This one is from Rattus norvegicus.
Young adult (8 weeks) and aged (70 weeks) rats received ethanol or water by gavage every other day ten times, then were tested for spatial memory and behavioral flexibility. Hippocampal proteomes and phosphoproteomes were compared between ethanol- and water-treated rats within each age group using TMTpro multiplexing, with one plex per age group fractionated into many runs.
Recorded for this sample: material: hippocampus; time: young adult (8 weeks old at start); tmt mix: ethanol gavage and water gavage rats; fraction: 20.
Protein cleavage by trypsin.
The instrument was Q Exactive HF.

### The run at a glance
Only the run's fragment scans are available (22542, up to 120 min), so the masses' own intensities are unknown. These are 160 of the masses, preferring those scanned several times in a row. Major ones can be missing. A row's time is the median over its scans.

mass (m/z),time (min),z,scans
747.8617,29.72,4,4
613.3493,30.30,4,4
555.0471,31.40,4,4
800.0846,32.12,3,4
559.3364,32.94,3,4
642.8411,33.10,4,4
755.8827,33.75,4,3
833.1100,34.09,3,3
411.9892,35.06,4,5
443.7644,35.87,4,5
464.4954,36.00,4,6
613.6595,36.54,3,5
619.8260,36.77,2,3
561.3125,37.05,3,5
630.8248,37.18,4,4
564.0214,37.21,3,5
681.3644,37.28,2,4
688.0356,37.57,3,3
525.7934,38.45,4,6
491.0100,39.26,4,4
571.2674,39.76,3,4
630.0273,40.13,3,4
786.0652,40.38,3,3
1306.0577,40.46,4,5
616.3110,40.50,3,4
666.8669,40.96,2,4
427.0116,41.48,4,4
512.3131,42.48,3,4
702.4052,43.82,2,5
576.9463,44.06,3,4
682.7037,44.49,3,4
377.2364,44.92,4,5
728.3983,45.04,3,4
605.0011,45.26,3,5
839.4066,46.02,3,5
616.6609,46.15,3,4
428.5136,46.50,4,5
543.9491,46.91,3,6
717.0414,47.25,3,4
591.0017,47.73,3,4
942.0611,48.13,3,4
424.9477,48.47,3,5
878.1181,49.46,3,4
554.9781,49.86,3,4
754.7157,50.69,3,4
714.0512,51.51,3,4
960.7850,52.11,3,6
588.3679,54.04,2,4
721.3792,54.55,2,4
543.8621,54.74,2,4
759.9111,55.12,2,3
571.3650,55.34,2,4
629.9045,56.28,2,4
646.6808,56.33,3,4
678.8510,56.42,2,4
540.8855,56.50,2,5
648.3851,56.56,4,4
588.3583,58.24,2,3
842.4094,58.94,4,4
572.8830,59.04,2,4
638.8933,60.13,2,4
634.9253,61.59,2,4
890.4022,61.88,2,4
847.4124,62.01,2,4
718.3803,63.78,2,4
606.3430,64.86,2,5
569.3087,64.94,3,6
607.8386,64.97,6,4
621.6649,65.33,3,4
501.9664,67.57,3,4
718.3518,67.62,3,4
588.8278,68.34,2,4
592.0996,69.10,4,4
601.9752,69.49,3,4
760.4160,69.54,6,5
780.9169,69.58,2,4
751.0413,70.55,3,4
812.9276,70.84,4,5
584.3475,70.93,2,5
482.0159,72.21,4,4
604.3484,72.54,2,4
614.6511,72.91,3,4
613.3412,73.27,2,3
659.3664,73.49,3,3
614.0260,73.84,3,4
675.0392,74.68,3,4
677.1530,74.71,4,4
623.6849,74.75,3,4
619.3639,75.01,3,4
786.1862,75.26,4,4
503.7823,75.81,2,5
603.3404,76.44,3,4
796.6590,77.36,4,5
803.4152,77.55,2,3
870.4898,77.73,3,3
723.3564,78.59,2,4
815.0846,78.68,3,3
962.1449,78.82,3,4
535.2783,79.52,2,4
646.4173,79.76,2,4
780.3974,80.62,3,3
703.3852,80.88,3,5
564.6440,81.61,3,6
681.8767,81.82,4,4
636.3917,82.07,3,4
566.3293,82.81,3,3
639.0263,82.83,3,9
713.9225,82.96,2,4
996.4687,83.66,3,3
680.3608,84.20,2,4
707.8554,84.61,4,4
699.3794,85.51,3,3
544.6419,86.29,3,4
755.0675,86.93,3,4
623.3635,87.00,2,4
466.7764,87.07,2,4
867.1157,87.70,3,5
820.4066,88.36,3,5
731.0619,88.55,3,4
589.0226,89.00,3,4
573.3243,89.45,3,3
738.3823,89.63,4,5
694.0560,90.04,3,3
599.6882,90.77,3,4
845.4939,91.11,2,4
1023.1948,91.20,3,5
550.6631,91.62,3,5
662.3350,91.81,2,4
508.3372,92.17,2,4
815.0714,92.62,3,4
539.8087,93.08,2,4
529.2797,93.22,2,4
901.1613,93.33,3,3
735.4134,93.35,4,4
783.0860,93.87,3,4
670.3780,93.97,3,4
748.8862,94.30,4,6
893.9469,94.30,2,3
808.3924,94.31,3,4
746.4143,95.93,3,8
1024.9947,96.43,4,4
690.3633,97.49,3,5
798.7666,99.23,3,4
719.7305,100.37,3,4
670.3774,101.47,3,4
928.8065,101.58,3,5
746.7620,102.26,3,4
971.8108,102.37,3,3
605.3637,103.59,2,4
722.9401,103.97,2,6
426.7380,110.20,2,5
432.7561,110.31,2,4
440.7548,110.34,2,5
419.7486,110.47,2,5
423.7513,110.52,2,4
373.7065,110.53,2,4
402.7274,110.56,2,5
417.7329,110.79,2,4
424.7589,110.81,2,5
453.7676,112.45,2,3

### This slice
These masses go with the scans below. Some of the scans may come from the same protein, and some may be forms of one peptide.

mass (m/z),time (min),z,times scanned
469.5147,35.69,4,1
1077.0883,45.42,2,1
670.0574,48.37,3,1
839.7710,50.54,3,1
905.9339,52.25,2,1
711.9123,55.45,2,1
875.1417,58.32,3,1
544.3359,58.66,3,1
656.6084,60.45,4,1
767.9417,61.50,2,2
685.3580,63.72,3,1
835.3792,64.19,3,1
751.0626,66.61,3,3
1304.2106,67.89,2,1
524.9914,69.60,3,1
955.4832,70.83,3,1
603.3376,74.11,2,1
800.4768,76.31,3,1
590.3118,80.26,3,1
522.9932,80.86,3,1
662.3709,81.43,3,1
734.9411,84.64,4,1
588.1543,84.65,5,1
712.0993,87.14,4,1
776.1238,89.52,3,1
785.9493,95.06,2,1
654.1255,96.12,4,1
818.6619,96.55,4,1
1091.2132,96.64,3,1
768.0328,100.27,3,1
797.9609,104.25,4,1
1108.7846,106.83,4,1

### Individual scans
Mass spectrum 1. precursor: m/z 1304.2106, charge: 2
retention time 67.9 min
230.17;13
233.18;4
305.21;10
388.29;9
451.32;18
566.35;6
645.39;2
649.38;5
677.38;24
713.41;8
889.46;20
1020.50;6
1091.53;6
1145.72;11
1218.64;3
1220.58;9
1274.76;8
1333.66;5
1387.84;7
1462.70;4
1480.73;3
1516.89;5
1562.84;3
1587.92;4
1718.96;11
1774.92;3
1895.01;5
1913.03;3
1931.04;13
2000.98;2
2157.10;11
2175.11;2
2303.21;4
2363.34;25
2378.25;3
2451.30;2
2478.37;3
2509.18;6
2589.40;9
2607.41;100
ID: [+42.0106]-SDK[+304.2071]PDMAEIEK[+304.2071]FDK[+304.2071], probability 0.99
From: Thymosin beta-4 (Tmsb4x, P62329)
Peak annotations: tag ion 305.21, y(1)+ 451.32, y(2)+ 566.35, internal DK[+304.2071]P 645.39, a(3)+ 649.38, b(3)+ 677.38, y(3)+ 713.41, b(5)+ 889.46, b(6)+ 1020.50, b(7)+ 1091.53, y(4)+ 1145.72, b(8)+ 1220.58, y(5)+ 1274.76, b(9)+ 1333.66, y(6)+ 1387.84, b(10)+ 1462.70, y(7)+ 1516.89, y(8)+ 1587.92, y(9)+ 1718.96, b(11)+ 1895.01, y(11)-H2O+ 1913.03, y(11)+ 1931.04, b(13)+ 2157.10, y(12)+ 2363.34, y(13)+ 2478.37, precursor+ 2607.41

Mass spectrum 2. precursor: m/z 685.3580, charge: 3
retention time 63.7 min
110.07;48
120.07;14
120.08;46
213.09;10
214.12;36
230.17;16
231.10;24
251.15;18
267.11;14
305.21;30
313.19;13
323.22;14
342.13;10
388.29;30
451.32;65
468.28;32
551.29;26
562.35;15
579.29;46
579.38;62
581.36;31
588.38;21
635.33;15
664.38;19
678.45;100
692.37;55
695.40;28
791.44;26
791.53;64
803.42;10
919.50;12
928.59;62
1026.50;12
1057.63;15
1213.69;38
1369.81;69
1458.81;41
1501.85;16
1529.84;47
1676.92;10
ID: [+304.2071]-YLNTDDK[+304.2071]AFEET, probability 0.99
From: N-acyl-phosphatidylethanolamine-hydrolyzing phospholipase D (Napepld, Q769K2)
Peak annotations: y(1)+ 120.07, imm(F) 120.08, y(2)-H2O+ 231.10, tag ion 305.21, b(1)+ 468.28, b(2)+ 581.36, b(3)+ 695.40, b(6)+ 1026.50, b(7)+ 1458.81, a(8)+ 1501.85, b(8)+ 1529.84, b(9)+ 1676.92

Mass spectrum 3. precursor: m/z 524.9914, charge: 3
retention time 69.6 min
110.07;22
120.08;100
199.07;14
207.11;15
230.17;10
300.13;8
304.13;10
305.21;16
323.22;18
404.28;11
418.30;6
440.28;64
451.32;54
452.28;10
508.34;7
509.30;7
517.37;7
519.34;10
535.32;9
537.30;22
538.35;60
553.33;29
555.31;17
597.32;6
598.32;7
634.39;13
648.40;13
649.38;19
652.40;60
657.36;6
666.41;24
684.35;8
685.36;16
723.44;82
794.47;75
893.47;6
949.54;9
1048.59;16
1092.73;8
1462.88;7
ID: [+304.2071]-FTVAALQSK[+304.2071], probability 0.99
From: Similar to chromosome 13 open reading frame 7 (Predicted) (Obi1, A6HUB2)
Peak annotations: imm(F) 120.08, tag ion 305.21, y(1)+ 451.32, b(1)+ 452.28, b(2)-H2O+ 535.32, y(2)+ 538.35, b(2)+ 553.33, b(3)-H2O+ 634.39, y(3)-H2O+ 648.40, y(3)-NH3+ 649.38, b(3)+ 652.40, y(3)+ 666.41, b(4)+ 723.44, b(5)+ 794.47

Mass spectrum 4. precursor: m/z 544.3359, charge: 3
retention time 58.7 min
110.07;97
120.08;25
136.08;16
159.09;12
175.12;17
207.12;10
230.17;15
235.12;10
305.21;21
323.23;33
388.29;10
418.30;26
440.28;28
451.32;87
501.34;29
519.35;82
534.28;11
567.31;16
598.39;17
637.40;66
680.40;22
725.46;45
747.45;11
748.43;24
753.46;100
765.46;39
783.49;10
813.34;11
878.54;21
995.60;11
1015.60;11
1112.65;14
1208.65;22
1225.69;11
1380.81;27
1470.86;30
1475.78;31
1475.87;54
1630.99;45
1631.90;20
ID: [+304.2071]-ITPHLQWK[+304.2071], probability 0.99
From: Endothelin-converting enzyme-like 1 (Ecel1, Q9JHL3)
Peak annotations: imm(H) 110.07, imm(W) 159.09, internal PH-CO 207.12, internal PH 235.12, tag ion 305.21, b(1)+ 418.30, y(1)+ 451.32, b(2)-H2O+ 501.34, b(2)+ 519.35, b(3)-H2O+ 598.39, y(2)+ 637.40, a(4)+ 725.46, y(3)-H2O+ 747.45, y(3)-NH3+ 748.43, b(4)+ 753.46, y(3)+ 765.46, y(4)+ 878.54, y(5)+ 1015.60, y(6)+ 1112.65, precursor+ 1630.99

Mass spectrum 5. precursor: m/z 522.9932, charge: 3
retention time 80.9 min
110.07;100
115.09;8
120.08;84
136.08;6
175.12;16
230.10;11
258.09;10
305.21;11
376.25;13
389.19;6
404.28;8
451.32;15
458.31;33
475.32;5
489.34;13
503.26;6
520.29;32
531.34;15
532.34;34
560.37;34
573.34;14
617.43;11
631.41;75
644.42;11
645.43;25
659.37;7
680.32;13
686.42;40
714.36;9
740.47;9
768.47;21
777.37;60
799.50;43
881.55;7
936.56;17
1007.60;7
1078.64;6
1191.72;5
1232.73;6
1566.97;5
ID: [+304.2071]-ALAAHLLDLGLR, probability 0.99
From: Dynein, axonemal, assembly factor 5 (Dnaaf5, A0ABK0LDA6)
Peak annotations: imm(H) 110.07, y(1)+ 175.12, tag ion 305.21, b(1)+ 376.25, y(4)+ 458.31, b(2)+ 489.34, b(3)+ 560.37, y(5)+ 573.34, b(4)+ 631.41, y(6)+ 686.42, a(5)+ 740.47, b(5)+ 768.47, y(7)+ 799.50, b(6)+ 881.55, y(8)+ 936.56, y(9)+ 1007.60, y(10)+ 1078.64, y(11)+ 1191.72, precursor+ 1566.97
Likely also present: [+304.2071]-VAGIFPC[+57.0215]PTFR [z=3] - b(2)+ 475.32, y(4)+ 520.29, b(3)+ 532.34, b(4)+ 645.43, y(5)+ 680.32, y(6)+ 777.37

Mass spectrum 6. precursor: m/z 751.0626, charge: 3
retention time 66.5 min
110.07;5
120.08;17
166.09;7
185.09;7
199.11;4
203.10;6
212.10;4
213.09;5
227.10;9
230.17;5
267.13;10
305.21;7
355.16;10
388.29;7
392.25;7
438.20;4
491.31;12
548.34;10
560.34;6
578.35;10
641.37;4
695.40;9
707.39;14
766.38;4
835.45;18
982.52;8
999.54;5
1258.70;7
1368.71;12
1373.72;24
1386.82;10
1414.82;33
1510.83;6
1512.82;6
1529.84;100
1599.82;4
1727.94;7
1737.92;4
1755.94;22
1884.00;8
ID: [+304.2071]-SVSEQFK[+304.2071]DPEQTTF, probability 0.99
From: ATPase Get3 (Get3, G3V9T7)
Peak annotations: imm(F) 120.08, y(1)+ 166.09, internal DP-CO 185.09, internal PE-CO 199.11, internal TT 203.10, internal DP 213.09, internal PE 227.10, y(2)+ 267.13, tag ion 305.21, internal PEQ 355.16, b(1)+ 392.25, b(2)+ 491.31, internal K[+304.2071]D 548.34, b(3)-H2O+ 560.34, b(3)+ 578.35, internal FK[+304.2071]D 695.40, b(4)+ 707.39, b(5)+ 835.45, b(6)+ 982.52, a(7)+ 1386.82, b(7)+ 1414.82, b(8)-NH3+ 1512.82, b(8)+ 1529.84, a(10)+ 1727.94, b(10)-H2O+ 1737.92, b(10)+ 1755.94, b(11)+ 1884.00

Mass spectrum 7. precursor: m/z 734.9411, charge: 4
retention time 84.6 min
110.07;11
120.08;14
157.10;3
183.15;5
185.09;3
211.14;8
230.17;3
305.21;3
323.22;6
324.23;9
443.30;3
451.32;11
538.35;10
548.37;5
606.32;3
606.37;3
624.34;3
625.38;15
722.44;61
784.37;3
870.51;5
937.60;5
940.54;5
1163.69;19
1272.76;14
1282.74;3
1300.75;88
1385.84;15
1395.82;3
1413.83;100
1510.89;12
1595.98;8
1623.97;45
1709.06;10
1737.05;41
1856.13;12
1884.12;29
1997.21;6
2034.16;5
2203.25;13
ID: [+304.2071]-EK[+304.2071]APEHIPLLFIAFPSSK[+304.2071], probability 0.99
From: All-trans-retinol 13,14-reductase (Retsat, A0ABK0LTG2)
Peak annotations: imm(H) 110.07, imm(F) 120.08, internal PS-CO 157.10, internal IP-CO 183.15, internal PS 185.09, internal IP 211.14, tag ion 305.21, internal IPL 324.23, y(1)+ 451.32, y(2)+ 538.35, y(3)+ 625.38, y(4)+ 722.44, b(3)+ 937.60, y(6)+ 940.54, b(5)+ 1163.69, a(6)+ 1272.76, b(6)-H2O+ 1282.74, b(6)+ 1300.75, a(7)+ 1385.84, b(7)-H2O+ 1395.82, b(7)+ 1413.83, b(8)+ 1510.89, a(9)+ 1595.98, b(9)+ 1623.97, a(10)+ 1709.06, b(10)+ 1737.05, a(11)+ 1856.13, b(11)+ 1884.12, b(12)+ 1997.21

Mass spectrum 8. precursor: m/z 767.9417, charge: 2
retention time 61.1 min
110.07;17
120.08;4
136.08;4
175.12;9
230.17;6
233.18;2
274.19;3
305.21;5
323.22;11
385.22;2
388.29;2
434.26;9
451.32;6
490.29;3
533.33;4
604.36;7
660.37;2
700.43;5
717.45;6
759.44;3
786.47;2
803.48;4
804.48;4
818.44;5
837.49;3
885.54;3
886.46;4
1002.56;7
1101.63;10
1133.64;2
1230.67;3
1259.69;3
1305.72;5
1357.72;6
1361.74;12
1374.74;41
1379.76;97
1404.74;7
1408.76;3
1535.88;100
ID: [+304.2071]-EVAISVTENIR, probability 0.99
From: Brain and acute leukemia cytoplasmic protein (Baalc, Q920K5)
Peak annotations: y(1)+ 175.12, tag ion 305.21, y(3)-NH3+ 385.22, b(1)+ 434.26, b(2)+ 533.33, b(3)+ 604.36, b(4)+ 717.45, b(5)-H2O+ 786.47, b(5)+ 804.48, y(7)+ 818.44, b(6)-H2O+ 885.54, y(9)+ 1002.56, y(10)+ 1101.63, b(8)+ 1133.64

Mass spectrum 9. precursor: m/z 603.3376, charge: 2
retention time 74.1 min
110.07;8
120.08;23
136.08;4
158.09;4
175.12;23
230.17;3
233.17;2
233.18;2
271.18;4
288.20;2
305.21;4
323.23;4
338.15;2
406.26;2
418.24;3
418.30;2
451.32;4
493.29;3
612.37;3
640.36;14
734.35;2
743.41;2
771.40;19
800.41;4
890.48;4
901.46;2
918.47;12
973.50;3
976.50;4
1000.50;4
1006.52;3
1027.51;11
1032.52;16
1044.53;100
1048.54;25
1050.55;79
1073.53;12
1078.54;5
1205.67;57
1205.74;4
ID: [+304.2071]-TSFMFLR, probability 0.99
From: [Pyruvate dehydrogenase (acetyl-transferring)] kinase isozyme 1, mitochondrial (Pdk1, Q63065)
Peak annotations: imm(F) 120.08, y(1)-NH3+ 158.09, y(1)+ 175.12, y(2)-NH3+ 271.18, y(2)+ 288.20, tag ion 305.21, b(1)+ 406.26, y(3)-NH3+ 418.24, b(2)+ 493.29, a(3)+ 612.37, b(3)+ 640.36, a(4)+ 743.41, b(4)+ 771.40, y(6)+ 800.41, a(5)+ 890.48, b(5)+ 918.47, precursor+ 1205.67

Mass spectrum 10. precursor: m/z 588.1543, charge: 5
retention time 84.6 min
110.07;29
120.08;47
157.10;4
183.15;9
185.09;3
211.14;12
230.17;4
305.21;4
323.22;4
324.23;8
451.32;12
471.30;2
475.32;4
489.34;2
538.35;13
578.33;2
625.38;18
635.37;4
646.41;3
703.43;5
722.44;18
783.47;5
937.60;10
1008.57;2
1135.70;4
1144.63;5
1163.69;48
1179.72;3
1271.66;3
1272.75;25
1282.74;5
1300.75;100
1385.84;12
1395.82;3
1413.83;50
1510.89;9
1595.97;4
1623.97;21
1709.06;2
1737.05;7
The same neutral mass as scan 7, at another charge and at about the same time. Shared peaks include scan 7's b(7)+, b(8)+, b(9)+, b(10)+, y(1)+, y(2)+, y(3)+ and y(4)+.
ID: [+304.2071]-EK[+304.2071]APEHIPLLFIAFPSSK[+304.2071], probability 0.99
From: All-trans-retinol 13,14-reductase (Retsat, A0ABK0LTG2)
Peak annotations: imm(H) 110.07, imm(F) 120.08, internal PS-CO 157.10, internal IP-CO 183.15, internal PS 185.09, internal IP 211.14, tag ion 305.21, internal IPL 324.23, y(1)+ 451.32, internal PLLF 471.30, y(2)+ 538.35, y(3)+ 625.38, y(4)+ 722.44, b(3)+ 937.60, a(5)+ 1135.70, b(5)+ 1163.69, a(6)+ 1272.75, b(6)-H2O+ 1282.74, b(6)+ 1300.75, a(7)+ 1385.84, b(7)-H2O+ 1395.82, b(7)+ 1413.83, b(8)+ 1510.89, a(9)+ 1595.97, b(9)+ 1623.97, a(10)+ 1709.06, b(10)+ 1737.05

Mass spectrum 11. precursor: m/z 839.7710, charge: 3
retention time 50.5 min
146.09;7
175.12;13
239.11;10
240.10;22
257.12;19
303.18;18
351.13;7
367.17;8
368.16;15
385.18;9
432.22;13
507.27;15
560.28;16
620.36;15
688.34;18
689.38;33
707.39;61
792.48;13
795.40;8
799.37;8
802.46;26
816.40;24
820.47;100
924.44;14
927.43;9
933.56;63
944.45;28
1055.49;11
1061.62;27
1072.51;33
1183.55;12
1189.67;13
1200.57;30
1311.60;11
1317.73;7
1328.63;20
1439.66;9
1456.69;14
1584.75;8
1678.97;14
ID: [+304.2071]-SDLSLIQQQQQQQQQEQR, probability 0.99
From: Family with sequence similarity 171, member B (Fam171b, D3ZTG3)
Peak annotations: y(1)+ 175.12, internal QQ 257.12, y(2)+ 303.18, internal QQQ 385.18, y(3)+ 432.22, b(2)+ 507.27, y(4)+ 560.28, b(3)+ 620.36, y(5)+ 688.34, b(4)-H2O+ 689.38, b(4)+ 707.39, a(5)+ 792.48, y(6)-NH3+ 799.37, b(5)-H2O+ 802.46, y(6)+ 816.40, b(5)+ 820.47, y(7)-NH3+ 927.43, b(6)+ 933.56, y(7)+ 944.45, y(8)-NH3+ 1055.49, b(7)+ 1061.62, y(8)+ 1072.51, y(9)-NH3+ 1183.55, b(8)+ 1189.67, y(9)+ 1200.57, y(10)-NH3+ 1311.60, b(9)+ 1317.73, y(10)+ 1328.63, y(11)-NH3+ 1439.66, y(11)+ 1456.69, y(12)+ 1584.75

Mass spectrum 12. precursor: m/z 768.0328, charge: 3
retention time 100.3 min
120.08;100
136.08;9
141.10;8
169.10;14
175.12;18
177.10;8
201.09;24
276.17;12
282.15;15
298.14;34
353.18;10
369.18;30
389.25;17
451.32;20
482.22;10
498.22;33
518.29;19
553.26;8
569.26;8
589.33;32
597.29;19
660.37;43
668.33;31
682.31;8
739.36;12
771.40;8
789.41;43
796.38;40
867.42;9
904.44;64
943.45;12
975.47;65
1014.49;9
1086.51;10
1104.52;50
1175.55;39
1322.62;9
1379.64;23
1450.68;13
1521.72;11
ID: [+42.0106]-AAPAEAEVAAGFAEADEAAELTR, probability 0.99
From: Dynein, axonemal, assembly factor 5 (Dnaaf5, A0ABK0LDA6)
Peak annotations: imm(F) 120.08, internal AP-CO 141.10, internal AP 169.10, y(1)+ 175.12, internal AE 201.09, y(2)+ 276.17, b(3)+ 282.15, internal PAE 298.14, b(4)+ 353.18, internal APAE 369.18, y(3)+ 389.25, b(5)+ 482.22, internal PAEAE 498.22, y(4)+ 518.29, b(6)+ 553.26, y(5)+ 589.33, internal PAEAEV 597.29, y(6)+ 660.37, b(7)+ 682.31, y(7)-H2O+ 771.40, y(7)+ 789.41, y(8)+ 904.44, y(9)+ 975.47, y(10)-H2O+ 1086.51, y(10)+ 1104.52, y(11)+ 1175.55, y(12)+ 1322.62, y(13)+ 1379.64, y(14)+ 1450.68, y(15)+ 1521.72

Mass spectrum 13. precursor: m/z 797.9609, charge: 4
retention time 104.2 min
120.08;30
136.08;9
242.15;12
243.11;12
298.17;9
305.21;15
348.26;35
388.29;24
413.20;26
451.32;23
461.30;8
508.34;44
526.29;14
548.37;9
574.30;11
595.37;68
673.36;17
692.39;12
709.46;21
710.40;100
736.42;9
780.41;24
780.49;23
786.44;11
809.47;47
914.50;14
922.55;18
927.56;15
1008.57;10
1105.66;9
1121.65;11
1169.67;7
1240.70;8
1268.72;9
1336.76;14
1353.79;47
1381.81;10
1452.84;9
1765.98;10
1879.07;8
ID: [+42.0106]-M[+15.9949]PQK[+304.2071]IEEIK[+304.2071]DFLLTAWQK[+304.2071], probability 0.35 or [+304.2071]-HPAAK[+304.2071]GTVEK[+304.2071]QENSPGHGK[+304.2071], probability 0.20
More than one peptide fits the precursor and some of the fragments.
From: Large ribosomal subunit protein eL38 (A0A8L2QQF5), if the peptide is right
Peak annotations under the best match: imm(F) 120.08, tag ion 305.21, y(1)+ 451.32, b(10)+ 1879.07

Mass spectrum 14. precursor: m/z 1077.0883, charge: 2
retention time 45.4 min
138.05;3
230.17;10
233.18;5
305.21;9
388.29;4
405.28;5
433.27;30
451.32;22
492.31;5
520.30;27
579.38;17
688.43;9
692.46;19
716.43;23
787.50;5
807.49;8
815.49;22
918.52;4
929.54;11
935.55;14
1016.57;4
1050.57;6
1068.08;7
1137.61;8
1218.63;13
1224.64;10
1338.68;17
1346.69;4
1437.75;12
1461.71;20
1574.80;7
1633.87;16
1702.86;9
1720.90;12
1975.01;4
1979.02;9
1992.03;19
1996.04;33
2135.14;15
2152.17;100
ID: [+304.2071]-QSPVVNSSDQDIQK[+304.2071], probability 0.99
From: RAB11-binding protein RELCH (Relch, A0A8I5ZRA1)
Peak annotations: tag ion 305.21, a(1)+ 405.28, b(1)+ 433.27, y(1)+ 451.32, a(2)+ 492.31, b(2)+ 520.30, y(2)+ 579.38, a(4)+ 688.43, y(3)+ 692.46, b(4)+ 716.43, a(5)+ 787.50, y(4)+ 807.49, b(5)+ 815.49, y(5)-NH3+ 918.52, b(6)+ 929.54, y(5)+ 935.55, b(7)+ 1016.57, y(6)+ 1050.57, precursor-H2O++ 1068.08, y(7)+ 1137.61, b(9)+ 1218.63, y(8)+ 1224.64, y(9)+ 1338.68, b(10)+ 1346.69, y(10)+ 1437.75, b(11)+ 1461.71, b(12)+ 1574.80, y(12)+ 1633.87, b(13)+ 1702.86, y(13)+ 1720.90

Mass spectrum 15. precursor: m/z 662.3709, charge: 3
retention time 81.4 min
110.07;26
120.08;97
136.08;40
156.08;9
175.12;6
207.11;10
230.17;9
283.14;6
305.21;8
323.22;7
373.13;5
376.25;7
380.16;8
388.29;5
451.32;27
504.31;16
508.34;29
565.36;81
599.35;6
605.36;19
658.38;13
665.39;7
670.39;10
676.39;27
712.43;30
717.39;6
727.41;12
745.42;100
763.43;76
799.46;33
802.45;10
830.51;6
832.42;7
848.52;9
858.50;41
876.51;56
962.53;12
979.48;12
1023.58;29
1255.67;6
ID: [+304.2071]-AQTASLFYSFGGK[+304.2071], probability 0.99
From: Similar to expressed sequence AA407526 isoform a (Predicted) (Guf1, A6JD91)
Peak annotations: imm(F) 120.08, imm(Y) 136.08, tag ion 305.21, b(1)+ 376.25, y(1)+ 451.32, b(2)+ 504.31, y(2)+ 508.34, y(3)+ 565.36, b(3)+ 605.36, b(4)-H2O+ 658.38, b(4)+ 676.39, y(4)+ 712.43, b(5)-H2O+ 745.42, b(5)+ 763.43, y(5)+ 799.46, a(6)+ 848.52, b(6)-H2O+ 858.50, b(6)+ 876.51, y(6)+ 962.53, b(7)+ 1023.58, b(9)-H2O+ 1255.67

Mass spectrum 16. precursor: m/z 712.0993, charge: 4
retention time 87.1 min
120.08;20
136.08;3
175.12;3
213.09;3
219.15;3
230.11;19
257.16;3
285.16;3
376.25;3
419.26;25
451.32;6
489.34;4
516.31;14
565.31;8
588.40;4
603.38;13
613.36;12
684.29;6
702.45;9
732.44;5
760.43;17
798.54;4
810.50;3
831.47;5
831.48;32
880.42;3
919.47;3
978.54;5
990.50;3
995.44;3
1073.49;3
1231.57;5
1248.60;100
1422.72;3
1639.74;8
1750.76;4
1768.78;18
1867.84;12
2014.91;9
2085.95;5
ID: [+304.2071]-GGPPFAFVEFEDPRDAEDAVYGR, probability 0.99
From: Serine/arginine-rich splicing factor 1 (Srsf1, A0A8I6GMR8)
Peak annotations: imm(F) 120.08, imm(Y) 136.08, y(1)+ 175.12, internal DP 213.09, b(2)+ 419.26, b(3)+ 516.31, y(5)+ 565.31, b(4)+ 613.36, internal PRDAED 684.29, a(5)+ 732.44, b(5)+ 760.43, b(6)+ 831.47, y(8)+ 880.42, b(7)+ 978.54, y(9)+ 995.44, y(11)-NH3+ 1231.57, y(11)+ 1248.60, y(14)+ 1639.74, y(15)-H2O+ 1750.76, y(15)+ 1768.78, y(16)+ 1867.84, y(17)+ 2014.91, y(18)+ 2085.95

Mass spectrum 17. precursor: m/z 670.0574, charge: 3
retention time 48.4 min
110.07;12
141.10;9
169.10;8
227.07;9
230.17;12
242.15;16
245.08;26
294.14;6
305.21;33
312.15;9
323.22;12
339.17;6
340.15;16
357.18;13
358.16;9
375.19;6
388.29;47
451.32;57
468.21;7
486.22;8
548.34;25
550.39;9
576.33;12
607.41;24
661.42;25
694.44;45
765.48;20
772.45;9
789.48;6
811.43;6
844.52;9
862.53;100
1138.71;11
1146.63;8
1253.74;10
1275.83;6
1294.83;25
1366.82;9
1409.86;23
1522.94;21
ID: EDLQLDK[+304.2071]PASGVK[+304.2071], probability 0.99
From: General transcription factor II-I (Gtf2i, Q5U2Y1)
Peak annotations: internal PA-CO 141.10, internal PA 169.10, b(2)-H2O+ 227.07, internal LQ 242.15, b(2)+ 245.08, tag ion 305.21, b(3)-H2O+ 340.15, internal DLQ 357.18, b(3)+ 358.16, y(1)+ 451.32, b(4)-H2O+ 468.21, b(4)+ 486.22, internal DK[+304.2071] 548.34, y(2)+ 550.39, y(3)+ 607.41, internal LDK[+304.2071] 661.42, y(4)+ 694.44, y(5)+ 765.48, internal QLDK[+304.2071] 789.48, y(6)-H2O+ 844.52, y(6)+ 862.53, b(7)+ 1146.63, y(7)+ 1294.83, y(8)+ 1409.86, y(9)+ 1522.94

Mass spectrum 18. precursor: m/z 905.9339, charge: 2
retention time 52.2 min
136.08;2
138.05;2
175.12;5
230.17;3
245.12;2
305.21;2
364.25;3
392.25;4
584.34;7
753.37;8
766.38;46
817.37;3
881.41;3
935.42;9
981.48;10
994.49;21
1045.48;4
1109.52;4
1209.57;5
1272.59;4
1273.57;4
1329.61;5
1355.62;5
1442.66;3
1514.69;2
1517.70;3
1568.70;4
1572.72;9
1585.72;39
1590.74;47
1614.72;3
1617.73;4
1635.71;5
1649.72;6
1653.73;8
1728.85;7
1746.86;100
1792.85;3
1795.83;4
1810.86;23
ID: no reliable match

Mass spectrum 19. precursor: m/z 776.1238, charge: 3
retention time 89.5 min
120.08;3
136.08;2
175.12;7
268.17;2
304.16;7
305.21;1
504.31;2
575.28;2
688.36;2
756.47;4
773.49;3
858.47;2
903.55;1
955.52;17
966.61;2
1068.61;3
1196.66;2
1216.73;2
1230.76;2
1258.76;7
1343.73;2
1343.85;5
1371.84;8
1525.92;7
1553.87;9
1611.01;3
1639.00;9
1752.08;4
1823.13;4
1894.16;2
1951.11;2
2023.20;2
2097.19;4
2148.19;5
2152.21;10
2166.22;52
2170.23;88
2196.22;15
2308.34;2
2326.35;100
ID: [+304.2071]-AQLRPLFQLPGLIAAEER, probability 0.99
From: Protein phosphatase 1, regulatory subunit 3G (Ppp1r3g, A0ABK0LMU7)
Peak annotations: imm(F) 120.08, y(1)+ 175.12, internal LPG 268.17, y(2)+ 304.16, tag ion 305.21, b(2)+ 504.31, y(5)+ 575.28, y(6)+ 688.36, b(4)-NH3+ 756.47, b(4)+ 773.49, y(8)+ 858.47, b(14)-NH3++ 903.55, y(9)+ 955.52, b(6)-NH3+ 966.61, y(10)+ 1068.61, y(11)+ 1196.66, a(8)+ 1230.76, b(8)+ 1258.76, y(12)+ 1343.73, a(9)+ 1343.85, b(9)+ 1371.84, b(11)+ 1525.92, y(14)+ 1553.87, a(12)+ 1611.01, b(12)+ 1639.00, b(13)+ 1752.08, b(14)+ 1823.13, b(15)+ 1894.16, y(17)+ 1951.11, b(16)+ 2023.20, precursor+ 2326.35

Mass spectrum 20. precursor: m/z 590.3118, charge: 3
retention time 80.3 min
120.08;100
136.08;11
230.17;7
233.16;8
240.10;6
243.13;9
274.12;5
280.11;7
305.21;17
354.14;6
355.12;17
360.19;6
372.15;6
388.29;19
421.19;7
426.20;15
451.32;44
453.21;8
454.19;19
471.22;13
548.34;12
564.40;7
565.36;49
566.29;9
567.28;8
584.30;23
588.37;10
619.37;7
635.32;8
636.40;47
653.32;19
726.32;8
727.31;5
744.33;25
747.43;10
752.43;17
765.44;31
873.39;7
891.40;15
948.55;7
ID: QQDVLC[+57.0215]FLEANK[+304.2071], probability 0.99
From: SH3 domain-binding glutamic acid-rich-like protein 1 (Sh3bgrl, A0A8I6GHH3)
Peak annotations: imm(F) 120.08, b(2)-NH3+ 240.10, internal LE 243.13, internal LC[+57.0215] 274.12, tag ion 305.21, b(3)-H2O+ 354.14, b(3)-NH3+ 355.12, b(3)+ 372.15, internal LC[+57.0215]F 421.19, y(1)+ 451.32, b(4)-H2O+ 453.21, b(4)-NH3+ 454.19, b(4)+ 471.22, y(2)-NH3+ 548.34, y(2)+ 565.36, b(5)-H2O+ 566.29, b(5)-NH3+ 567.28, b(5)+ 584.30, y(3)-NH3+ 619.37, y(3)+ 636.40, b(6)-H2O+ 726.32, b(6)-NH3+ 727.31, b(6)+ 744.33, y(4)-H2O+ 747.43, y(4)+ 765.44, b(7)-H2O+ 873.39, b(7)+ 891.40

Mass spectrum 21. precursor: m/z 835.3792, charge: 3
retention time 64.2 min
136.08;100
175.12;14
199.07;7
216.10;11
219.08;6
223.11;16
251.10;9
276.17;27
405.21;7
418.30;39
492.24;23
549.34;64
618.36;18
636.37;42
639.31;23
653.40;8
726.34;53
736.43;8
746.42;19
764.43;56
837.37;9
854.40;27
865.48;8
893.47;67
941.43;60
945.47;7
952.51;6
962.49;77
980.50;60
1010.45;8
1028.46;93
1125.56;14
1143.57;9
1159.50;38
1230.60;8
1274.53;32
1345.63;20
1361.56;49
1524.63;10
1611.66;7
ID: [+304.2071]-LMSQESYSDMSSQSFSETR, probability 0.99
From: Prickle planar cell polarity protein 2 (Prickle2, A0ABK0LLG8)
Peak annotations: imm(Y) 136.08, y(1)+ 175.12, internal SQ 216.10, internal MS 219.08, internal SY-CO 223.11, internal SY 251.10, y(2)+ 276.17, y(3)+ 405.21, b(1)+ 418.30, y(4)+ 492.24, b(2)+ 549.34, b(3)-H2O+ 618.36, b(3)+ 636.37, y(5)+ 639.31, y(6)+ 726.34, a(4)+ 736.43, b(4)-H2O+ 746.42, b(4)+ 764.43, y(7)-NH3+ 837.37, y(7)+ 854.40, a(5)+ 865.48, b(5)+ 893.47, y(8)+ 941.43, a(6)+ 952.51, b(6)-H2O+ 962.49, b(6)+ 980.50, y(9)-H2O+ 1010.45, y(9)+ 1028.46, b(7)-H2O+ 1125.56, b(7)+ 1143.57, y(10)+ 1159.50, b(8)+ 1230.60, y(11)+ 1274.53, b(9)+ 1345.63, y(12)+ 1361.56, y(13)+ 1524.63, y(14)+ 1611.66

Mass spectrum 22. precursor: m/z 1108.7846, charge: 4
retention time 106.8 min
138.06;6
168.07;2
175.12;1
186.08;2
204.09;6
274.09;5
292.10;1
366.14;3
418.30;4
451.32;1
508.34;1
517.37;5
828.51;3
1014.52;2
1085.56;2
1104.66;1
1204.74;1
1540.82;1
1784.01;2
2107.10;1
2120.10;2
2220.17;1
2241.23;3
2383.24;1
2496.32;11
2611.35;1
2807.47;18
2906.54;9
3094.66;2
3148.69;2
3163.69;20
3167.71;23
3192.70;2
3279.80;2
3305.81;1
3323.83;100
ID: [+304.2071]-GYDNLFAMEIDPSLGVAELPDEFFEEDNMLSMGK[+304.2071], probability 0.60
From: ATPase Get3 (Get3, G3V9T7), if the peptide is right
Peak annotations: y(1)+ 451.32, y(2)+ 508.34, b(6)+ 1014.52, b(7)+ 1085.56

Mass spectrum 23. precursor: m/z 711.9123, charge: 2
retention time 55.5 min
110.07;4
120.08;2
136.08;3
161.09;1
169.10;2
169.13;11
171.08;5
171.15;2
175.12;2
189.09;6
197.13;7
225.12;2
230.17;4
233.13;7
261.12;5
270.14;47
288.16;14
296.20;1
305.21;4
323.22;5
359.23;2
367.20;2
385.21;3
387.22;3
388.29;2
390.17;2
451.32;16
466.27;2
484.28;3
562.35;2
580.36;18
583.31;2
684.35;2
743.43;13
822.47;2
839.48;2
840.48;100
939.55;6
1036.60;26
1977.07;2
ID: STVVPVPYEK[+304.2071], probability 0.99
From: General transcription factor II-I (Gtf2i, Q5U2Y1)
Peak annotations: imm(Y) 136.08, a(2)+ 161.09, internal VP-CO 169.13, b(2)-H2O+ 171.08, b(2)+ 189.09, internal VP 197.13, internal PY-CO 233.13, internal PY 261.12, b(3)-H2O+ 270.14, b(3)+ 288.16, internal VVP 296.20, tag ion 305.21, a(4)+ 359.23, b(4)+ 387.22, internal PYE 390.17, y(1)+ 451.32, b(5)-H2O+ 466.27, b(5)+ 484.28, y(2)-H2O+ 562.35, y(2)+ 580.36, y(3)+ 743.43, y(4)-H2O+ 822.47, y(4)+ 840.48, y(5)+ 939.55, y(6)+ 1036.60

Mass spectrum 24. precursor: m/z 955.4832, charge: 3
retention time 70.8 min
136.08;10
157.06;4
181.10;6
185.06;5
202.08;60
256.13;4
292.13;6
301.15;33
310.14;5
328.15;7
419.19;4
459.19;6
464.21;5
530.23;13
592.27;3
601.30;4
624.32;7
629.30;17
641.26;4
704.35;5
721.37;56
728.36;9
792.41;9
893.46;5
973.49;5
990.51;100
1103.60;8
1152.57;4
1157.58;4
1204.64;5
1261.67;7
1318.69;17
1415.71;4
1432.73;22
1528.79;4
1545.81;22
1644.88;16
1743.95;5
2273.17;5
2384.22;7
ID: SNVYQPTEMAVVLNGGTIPTAPPSHAGR, probability 0.99
From: Gprc5b protein (Gprc5b, B2RZ13)
Peak annotations: imm(Y) 136.08, b(2)-NH3+ 185.06, b(2)+ 202.08, internal YQ 292.13, b(3)+ 301.15, internal PTE-H2O 310.14, internal PTE 328.15, internal PTEM 459.19, b(4)+ 464.21, internal PTEMA 530.23, b(5)+ 592.27, y(6)+ 624.32, internal PTEMAV 629.30, y(7)-NH3+ 704.35, y(7)+ 721.37, y(8)+ 792.41, y(9)+ 893.46, y(10)-NH3+ 973.49, y(10)+ 990.51, y(11)+ 1103.60, y(12)+ 1204.64, y(13)+ 1261.67, y(14)+ 1318.69, precursor++ 1432.73, y(16)-NH3+ 1528.79, y(16)+ 1545.81, y(17)+ 1644.88, y(18)+ 1743.95, y(23)+ 2273.17, y(24)-NH3+ 2384.22

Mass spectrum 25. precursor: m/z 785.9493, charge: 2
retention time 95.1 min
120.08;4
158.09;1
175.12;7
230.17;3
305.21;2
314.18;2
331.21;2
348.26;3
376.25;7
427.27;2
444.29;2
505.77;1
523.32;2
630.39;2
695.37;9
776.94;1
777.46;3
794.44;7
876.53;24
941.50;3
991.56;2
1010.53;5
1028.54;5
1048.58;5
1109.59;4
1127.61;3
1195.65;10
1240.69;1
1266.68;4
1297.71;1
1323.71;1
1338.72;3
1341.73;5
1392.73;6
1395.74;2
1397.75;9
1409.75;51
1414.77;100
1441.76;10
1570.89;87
ID: [+304.2071]-AFGDVFSVIGVR, probability 0.99
From: PRKCA-binding protein (Pick1, Q9EP80)
Peak annotations: imm(F) 120.08, y(1)-NH3+ 158.09, y(1)+ 175.12, tag ion 305.21, y(3)-NH3+ 314.18, y(3)+ 331.21, a(1)+ 348.26, b(1)+ 376.25, y(4)-NH3+ 427.27, y(4)+ 444.29, b(2)+ 523.32, y(6)+ 630.39, b(4)+ 695.37, precursor-H2O++ 776.94, y(7)+ 777.46, b(5)+ 794.44, y(8)+ 876.53, b(6)+ 941.50, y(9)+ 991.56, b(7)-H2O+ 1010.53, b(7)+ 1028.54, y(10)+ 1048.58, b(8)-H2O+ 1109.59, b(8)+ 1127.61, y(11)+ 1195.65, b(9)+ 1240.69, b(10)+ 1297.71, precursor+ 1570.89

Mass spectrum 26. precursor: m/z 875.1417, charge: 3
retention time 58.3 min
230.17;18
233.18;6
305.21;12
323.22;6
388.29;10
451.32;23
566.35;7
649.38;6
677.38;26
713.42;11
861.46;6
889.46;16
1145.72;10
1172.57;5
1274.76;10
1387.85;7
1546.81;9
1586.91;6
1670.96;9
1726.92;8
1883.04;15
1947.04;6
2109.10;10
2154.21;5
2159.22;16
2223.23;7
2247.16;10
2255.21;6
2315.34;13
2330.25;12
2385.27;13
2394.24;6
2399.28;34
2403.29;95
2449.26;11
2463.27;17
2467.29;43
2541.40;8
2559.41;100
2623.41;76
Compared with scan 1, the neutral mass is about 16.00 Da heavier. Recurring here: scan 1's b(3)+, b(5)+, y(1)+, y(2)+, y(3)+, y(4)+, y(5)+ and y(6)+. Moved by the same mass: scan 1's y(11)+ to 1947.04.
ID: [+42.0106]-SDK[+304.2071]PDM[+15.9949]AEIEK[+304.2071]FDK[+304.2071], probability 0.99
From: Thymosin beta-4 (Tmsb4x, P62329)
Peak annotations: tag ion 305.21, y(1)+ 451.32, y(2)+ 566.35, a(3)+ 649.38, b(3)+ 677.38, y(3)+ 713.42, a(5)+ 861.46, b(5)+ 889.46, y(4)+ 1145.72, b(8)-CH4SO+ 1172.57, y(5)+ 1274.76, y(6)+ 1387.85, y(9)-CH4SO+ 1670.96, y(11)-CH4SO+ 1883.04, y(11)+ 1947.04, b(13)-CH4SO+ 2109.10, y(12)-CH4SO+ 2315.34, precursor+ 2623.41

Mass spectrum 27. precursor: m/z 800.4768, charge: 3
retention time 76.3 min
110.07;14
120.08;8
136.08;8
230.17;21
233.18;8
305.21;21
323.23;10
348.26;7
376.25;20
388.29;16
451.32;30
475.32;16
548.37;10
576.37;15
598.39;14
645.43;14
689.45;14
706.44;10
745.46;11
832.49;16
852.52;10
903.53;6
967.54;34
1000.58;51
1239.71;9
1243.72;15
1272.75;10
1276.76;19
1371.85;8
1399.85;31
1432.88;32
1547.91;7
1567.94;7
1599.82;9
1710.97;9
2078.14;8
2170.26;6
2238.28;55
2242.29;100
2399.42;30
ID: [+304.2071]-AVTLYDK[+304.2071]PASFFK[+304.2071], probability 0.99
From: Chitobiosyldiphosphodolichol beta-mannosyltransferase (Alg1, D4A5S6)
Peak annotations: imm(F) 120.08, imm(Y) 136.08, tag ion 305.21, a(1)+ 348.26, b(1)+ 376.25, y(1)+ 451.32, b(2)+ 475.32, a(3)+ 548.37, b(3)+ 576.37, y(2)+ 598.39, b(4)+ 689.45, y(3)+ 745.46, y(4)+ 832.49, b(5)+ 852.52, y(5)+ 903.53, b(6)+ 967.54, y(6)+ 1000.58, a(7)+ 1371.85, b(7)+ 1399.85, y(7)+ 1432.88, y(8)+ 1547.91, b(9)+ 1567.94, y(9)+ 1710.97, precursor+ 2399.42

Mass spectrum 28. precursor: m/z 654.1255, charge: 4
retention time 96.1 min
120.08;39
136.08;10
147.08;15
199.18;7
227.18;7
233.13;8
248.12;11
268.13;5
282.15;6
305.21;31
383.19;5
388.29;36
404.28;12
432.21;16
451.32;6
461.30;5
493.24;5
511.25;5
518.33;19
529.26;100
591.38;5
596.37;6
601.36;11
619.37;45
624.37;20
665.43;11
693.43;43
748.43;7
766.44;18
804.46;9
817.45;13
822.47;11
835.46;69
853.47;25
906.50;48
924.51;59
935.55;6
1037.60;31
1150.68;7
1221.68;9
ID: [+304.2071]-VNTFSALLLEPYK[+304.2071]PPSTQ, probability 0.99
From: ATPase Get3 (Get3, G3V9T7)
Peak annotations: imm(F) 120.08, imm(Y) 136.08, y(1)+ 147.08, internal LL-CO 199.18, internal LL 227.18, y(2)+ 248.12, internal PPS 282.15, tag ion 305.21, internal PPST 383.19, b(1)+ 404.28, y(4)+ 432.21, y(5)-H2O+ 511.25, b(2)+ 518.33, y(5)+ 529.26, a(3)+ 591.38, internal YK[+304.2071] 596.37, b(3)-H2O+ 601.36, b(3)+ 619.37, internal PYK[+304.2071] 693.43, b(4)-H2O+ 748.43, b(4)+ 766.44, internal EPYK[+304.2071] 822.47, b(5)-H2O+ 835.46, b(5)+ 853.47, b(6)-H2O+ 906.50, b(6)+ 924.51, b(7)+ 1037.60, b(8)+ 1150.68, y(8)+ 1221.68

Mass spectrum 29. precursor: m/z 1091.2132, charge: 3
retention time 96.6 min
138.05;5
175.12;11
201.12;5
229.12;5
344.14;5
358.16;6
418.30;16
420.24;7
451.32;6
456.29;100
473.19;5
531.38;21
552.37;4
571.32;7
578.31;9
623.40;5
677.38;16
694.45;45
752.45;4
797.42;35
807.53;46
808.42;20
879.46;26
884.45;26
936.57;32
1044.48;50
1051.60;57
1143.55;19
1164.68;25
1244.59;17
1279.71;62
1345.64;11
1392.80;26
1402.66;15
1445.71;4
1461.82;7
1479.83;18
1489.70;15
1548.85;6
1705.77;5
ID: [+304.2071]-ILYLEDLDLSSSESGTTVC[+57.0215]SPEDPALR, probability 0.99
From: Family with sequence similarity 171, member B (Fam171b, D3ZTG3)
Peak annotations: y(1)+ 175.12, internal LS 201.12, internal DL 229.12, internal DLD 344.14, internal LED 358.16, b(1)+ 418.30, y(4)+ 456.29, internal EDLD 473.19, b(2)+ 531.38, y(5)+ 571.32, b(3)+ 694.45, y(7)+ 797.42, b(4)+ 807.53, y(8)+ 884.45, b(5)+ 936.57, y(9)+ 1044.48, b(6)+ 1051.60, y(10)+ 1143.55, b(7)+ 1164.68, y(11)+ 1244.59, b(8)+ 1279.71, y(12)+ 1345.64, b(9)+ 1392.80, y(13)+ 1402.66, b(10)-H2O+ 1461.82, b(10)+ 1479.83, y(14)+ 1489.70, b(11)-H2O+ 1548.85, y(16)+ 1705.77

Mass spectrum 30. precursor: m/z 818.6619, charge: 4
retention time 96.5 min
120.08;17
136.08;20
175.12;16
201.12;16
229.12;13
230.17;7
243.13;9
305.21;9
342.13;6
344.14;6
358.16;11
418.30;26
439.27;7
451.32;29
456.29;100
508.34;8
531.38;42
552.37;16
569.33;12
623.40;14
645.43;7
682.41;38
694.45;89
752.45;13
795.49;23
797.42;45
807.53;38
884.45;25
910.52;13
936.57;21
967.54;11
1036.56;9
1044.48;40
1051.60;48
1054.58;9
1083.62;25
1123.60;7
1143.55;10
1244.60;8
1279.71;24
The same neutral mass as scan 29, at another charge and at about the same time. The peaks in common include that scan's b(8)+, y(1)+, y(4)+, y(7)+, y(8)+, y(9)+, y(10)+ and y(11)+.
ID: [+304.2071]-ILYLEDLDLSSSESGTTVC[+57.0215]SPEDPALR, probability 0.99
From: Family with sequence similarity 171, member B (Fam171b, D3ZTG3)
Peak annotations: imm(Y) 136.08, y(1)+ 175.12, internal LS 201.12, internal DL 229.12, internal LE 243.13, tag ion 305.21, internal PED 342.13, internal DLD 344.14, internal LED 358.16, b(1)+ 418.30, y(4)-NH3+ 439.27, y(4)+ 456.29, b(2)+ 531.38, b(3)+ 694.45, y(7)+ 797.42, b(4)+ 807.53, y(8)+ 884.45, b(5)+ 936.57, y(9)+ 1044.48, b(6)+ 1051.60, y(10)+ 1143.55, y(11)+ 1244.60, b(8)+ 1279.71

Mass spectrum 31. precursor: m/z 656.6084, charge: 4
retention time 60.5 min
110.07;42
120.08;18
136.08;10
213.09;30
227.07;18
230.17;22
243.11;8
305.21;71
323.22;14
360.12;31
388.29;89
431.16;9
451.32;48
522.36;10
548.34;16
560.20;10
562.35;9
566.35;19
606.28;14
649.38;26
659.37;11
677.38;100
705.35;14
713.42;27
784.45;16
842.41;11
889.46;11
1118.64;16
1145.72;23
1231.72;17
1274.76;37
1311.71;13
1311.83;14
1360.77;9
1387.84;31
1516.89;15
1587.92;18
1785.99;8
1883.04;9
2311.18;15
The same neutral mass as scan 26, at another charge, but 2 min later. The peaks in common include scan 26's b(3)+, b(5)+, y(1)+, y(2)+, y(3)+, y(4)+, y(5)+ and y(6)+.
ID: [+42.0106]-SDK[+304.2071]PDM[+15.9949]AEIEK[+304.2071]FDK[+304.2071], probability 0.99
From: Thymosin beta-4 (Tmsb4x, P62329)
Peak annotations: imm(F) 120.08, internal PD 213.09, b(2)-H2O+ 227.07, tag ion 305.21, internal PDM[+15.9949] 360.12, internal PDM[+15.9949]A 431.16, y(1)+ 451.32, y(2)-H2O+ 548.34, internal PDM[+15.9949]AE 560.20, internal EK[+304.2071] 562.35, y(2)+ 566.35, a(3)+ 649.38, b(3)-H2O+ 659.37, b(3)+ 677.38, y(3)+ 713.42, b(5)+ 889.46, y(4)+ 1145.72, y(5)+ 1274.76, y(6)+ 1387.84, y(7)+ 1516.89, y(8)+ 1587.92, y(10)-CH4SO+ 1785.99, y(11)-CH4SO+ 1883.04

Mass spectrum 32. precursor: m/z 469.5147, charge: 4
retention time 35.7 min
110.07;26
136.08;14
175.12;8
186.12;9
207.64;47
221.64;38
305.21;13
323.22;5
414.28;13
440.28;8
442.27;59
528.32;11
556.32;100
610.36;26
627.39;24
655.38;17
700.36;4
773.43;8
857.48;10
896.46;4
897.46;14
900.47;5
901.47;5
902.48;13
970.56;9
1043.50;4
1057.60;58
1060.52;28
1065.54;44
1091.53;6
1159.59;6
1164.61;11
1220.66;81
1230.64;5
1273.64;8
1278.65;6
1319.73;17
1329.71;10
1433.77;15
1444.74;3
ID: no confident match

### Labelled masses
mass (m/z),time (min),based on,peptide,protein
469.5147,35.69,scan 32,unknown,-
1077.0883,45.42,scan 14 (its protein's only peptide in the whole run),[+304.2071]-QSPVVNSSDQDIQK[+304.2071],Relch (rests on one peptide)
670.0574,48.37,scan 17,EDLQLDK[+304.2071]PASGVK[+304.2071],Gtf2i
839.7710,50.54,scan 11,[+304.2071]-SDLSLIQQQQQQQQQEQR,Fam171b
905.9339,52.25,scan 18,unknown,-
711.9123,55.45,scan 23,STVVPVPYEK[+304.2071],Gtf2i
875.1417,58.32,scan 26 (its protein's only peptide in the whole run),[+42.0106]-SDK[+304.2071]PDM[+15.9949]AEIEK[+304.2071]FDK[+304.2071],Tmsb4x (rests on one peptide)
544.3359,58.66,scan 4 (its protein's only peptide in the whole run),[+304.2071]-ITPHLQWK[+304.2071],Ecel1 (rests on one peptide)
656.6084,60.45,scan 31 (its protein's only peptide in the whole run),[+42.0106]-SDK[+304.2071]PDM[+15.9949]AEIEK[+304.2071]FDK[+304.2071],Tmsb4x (rests on one peptide)
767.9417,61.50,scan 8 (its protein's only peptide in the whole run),[+304.2071]-EVAISVTENIR,Baalc (rests on one peptide)
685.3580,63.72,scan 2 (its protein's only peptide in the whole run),[+304.2071]-YLNTDDK[+304.2071]AFEET,Napepld (rests on one peptide)
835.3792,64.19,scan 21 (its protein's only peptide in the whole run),[+304.2071]-LMSQESYSDMSSQSFSETR,Prickle2 (rests on one peptide)
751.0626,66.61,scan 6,[+304.2071]-SVSEQFK[+304.2071]DPEQTTF,Get3
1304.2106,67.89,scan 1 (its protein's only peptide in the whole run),[+42.0106]-SDK[+304.2071]PDMAEIEK[+304.2071]FDK[+304.2071],Tmsb4x (rests on one peptide)
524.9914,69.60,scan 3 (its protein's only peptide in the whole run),[+304.2071]-FTVAALQSK[+304.2071],Obi1 (rests on one peptide)
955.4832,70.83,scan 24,SNVYQPTEMAVVLNGGTIPTAPPSHAGR,Gprc5b
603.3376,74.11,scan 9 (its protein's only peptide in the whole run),[+304.2071]-TSFMFLR,Pdk1 (rests on one peptide)
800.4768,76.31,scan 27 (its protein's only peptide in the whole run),[+304.2071]-AVTLYDK[+304.2071]PASFFK[+304.2071],Alg1 (rests on one peptide)
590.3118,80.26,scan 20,QQDVLC[+57.0215]FLEANK[+304.2071],Sh3bgrl
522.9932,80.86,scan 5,[+304.2071]-ALAAHLLDLGLR,Dnaaf5
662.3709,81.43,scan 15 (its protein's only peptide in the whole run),[+304.2071]-AQTASLFYSFGGK[+304.2071],Guf1 (rests on one peptide)
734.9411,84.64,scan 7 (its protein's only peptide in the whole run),[+304.2071]-EK[+304.2071]APEHIPLLFIAFPSSK[+304.2071],Retsat (rests on one peptide)
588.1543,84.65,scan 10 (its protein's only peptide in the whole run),[+304.2071]-EK[+304.2071]APEHIPLLFIAFPSSK[+304.2071],Retsat (rests on one peptide)
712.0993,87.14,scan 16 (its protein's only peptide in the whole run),[+304.2071]-GGPPFAFVEFEDPRDAEDAVYGR,Srsf1 (rests on one peptide)
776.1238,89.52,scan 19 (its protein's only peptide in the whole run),[+304.2071]-AQLRPLFQLPGLIAAEER,Ppp1r3g (rests on one peptide)
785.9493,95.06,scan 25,[+304.2071]-AFGDVFSVIGVR,Pick1
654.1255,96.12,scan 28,[+304.2071]-VNTFSALLLEPYK[+304.2071]PPSTQ,Get3
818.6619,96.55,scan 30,[+304.2071]-ILYLEDLDLSSSESGTTVC[+57.0215]SPEDPALR,Fam171b
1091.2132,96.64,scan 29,[+304.2071]-ILYLEDLDLSSSESGTTVC[+57.0215]SPEDPALR,Fam171b
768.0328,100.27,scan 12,[+42.0106]-AAPAEAEVAAGFAEADEAAELTR,Dnaaf5
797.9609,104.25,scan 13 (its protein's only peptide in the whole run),[+42.0106]-M[+15.9949]PQK[+304.2071]IEEIK[+304.2071]DFLLTAWQK[+304.2071] (only a guess),"Large ribosomal subunit protein eL38 (A0A8L2QQF5), if the peptide is right (rests on one peptide)"
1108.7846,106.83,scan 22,[+304.2071]-GYDNLFAMEIDPSLGVAELPDEFFEEDNMLSMGK[+304.2071] (uncertain),"Get3, if the peptide is right"

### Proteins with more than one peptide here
- Scans 5 and 12: 2 peptides of Dynein, axonemal, assembly factor 5 (Dnaaf5, A0ABK0LDA6). These scans cover residues 2-24 and 90-101 of its 851 residues.
- Scans 6 and 28: 2 peptides of ATPase Get3 (Get3, G3V9T7). These scans cover residues 231-244 and 331-348 of its 348 residues. Scan 22 may belong here too.
- Scans 11, 29 and 30: 2 peptides of Family with sequence similarity 171, member B (Fam171b, D3ZTG3). These scans cover residues 37-54 and 731-757 of its 823 residues.
- Scans 17 and 23: 2 peptides of General transcription factor II-I (Gtf2i, Q5U2Y1). These scans cover residues 131-140 and 425-437 of its 979 residues.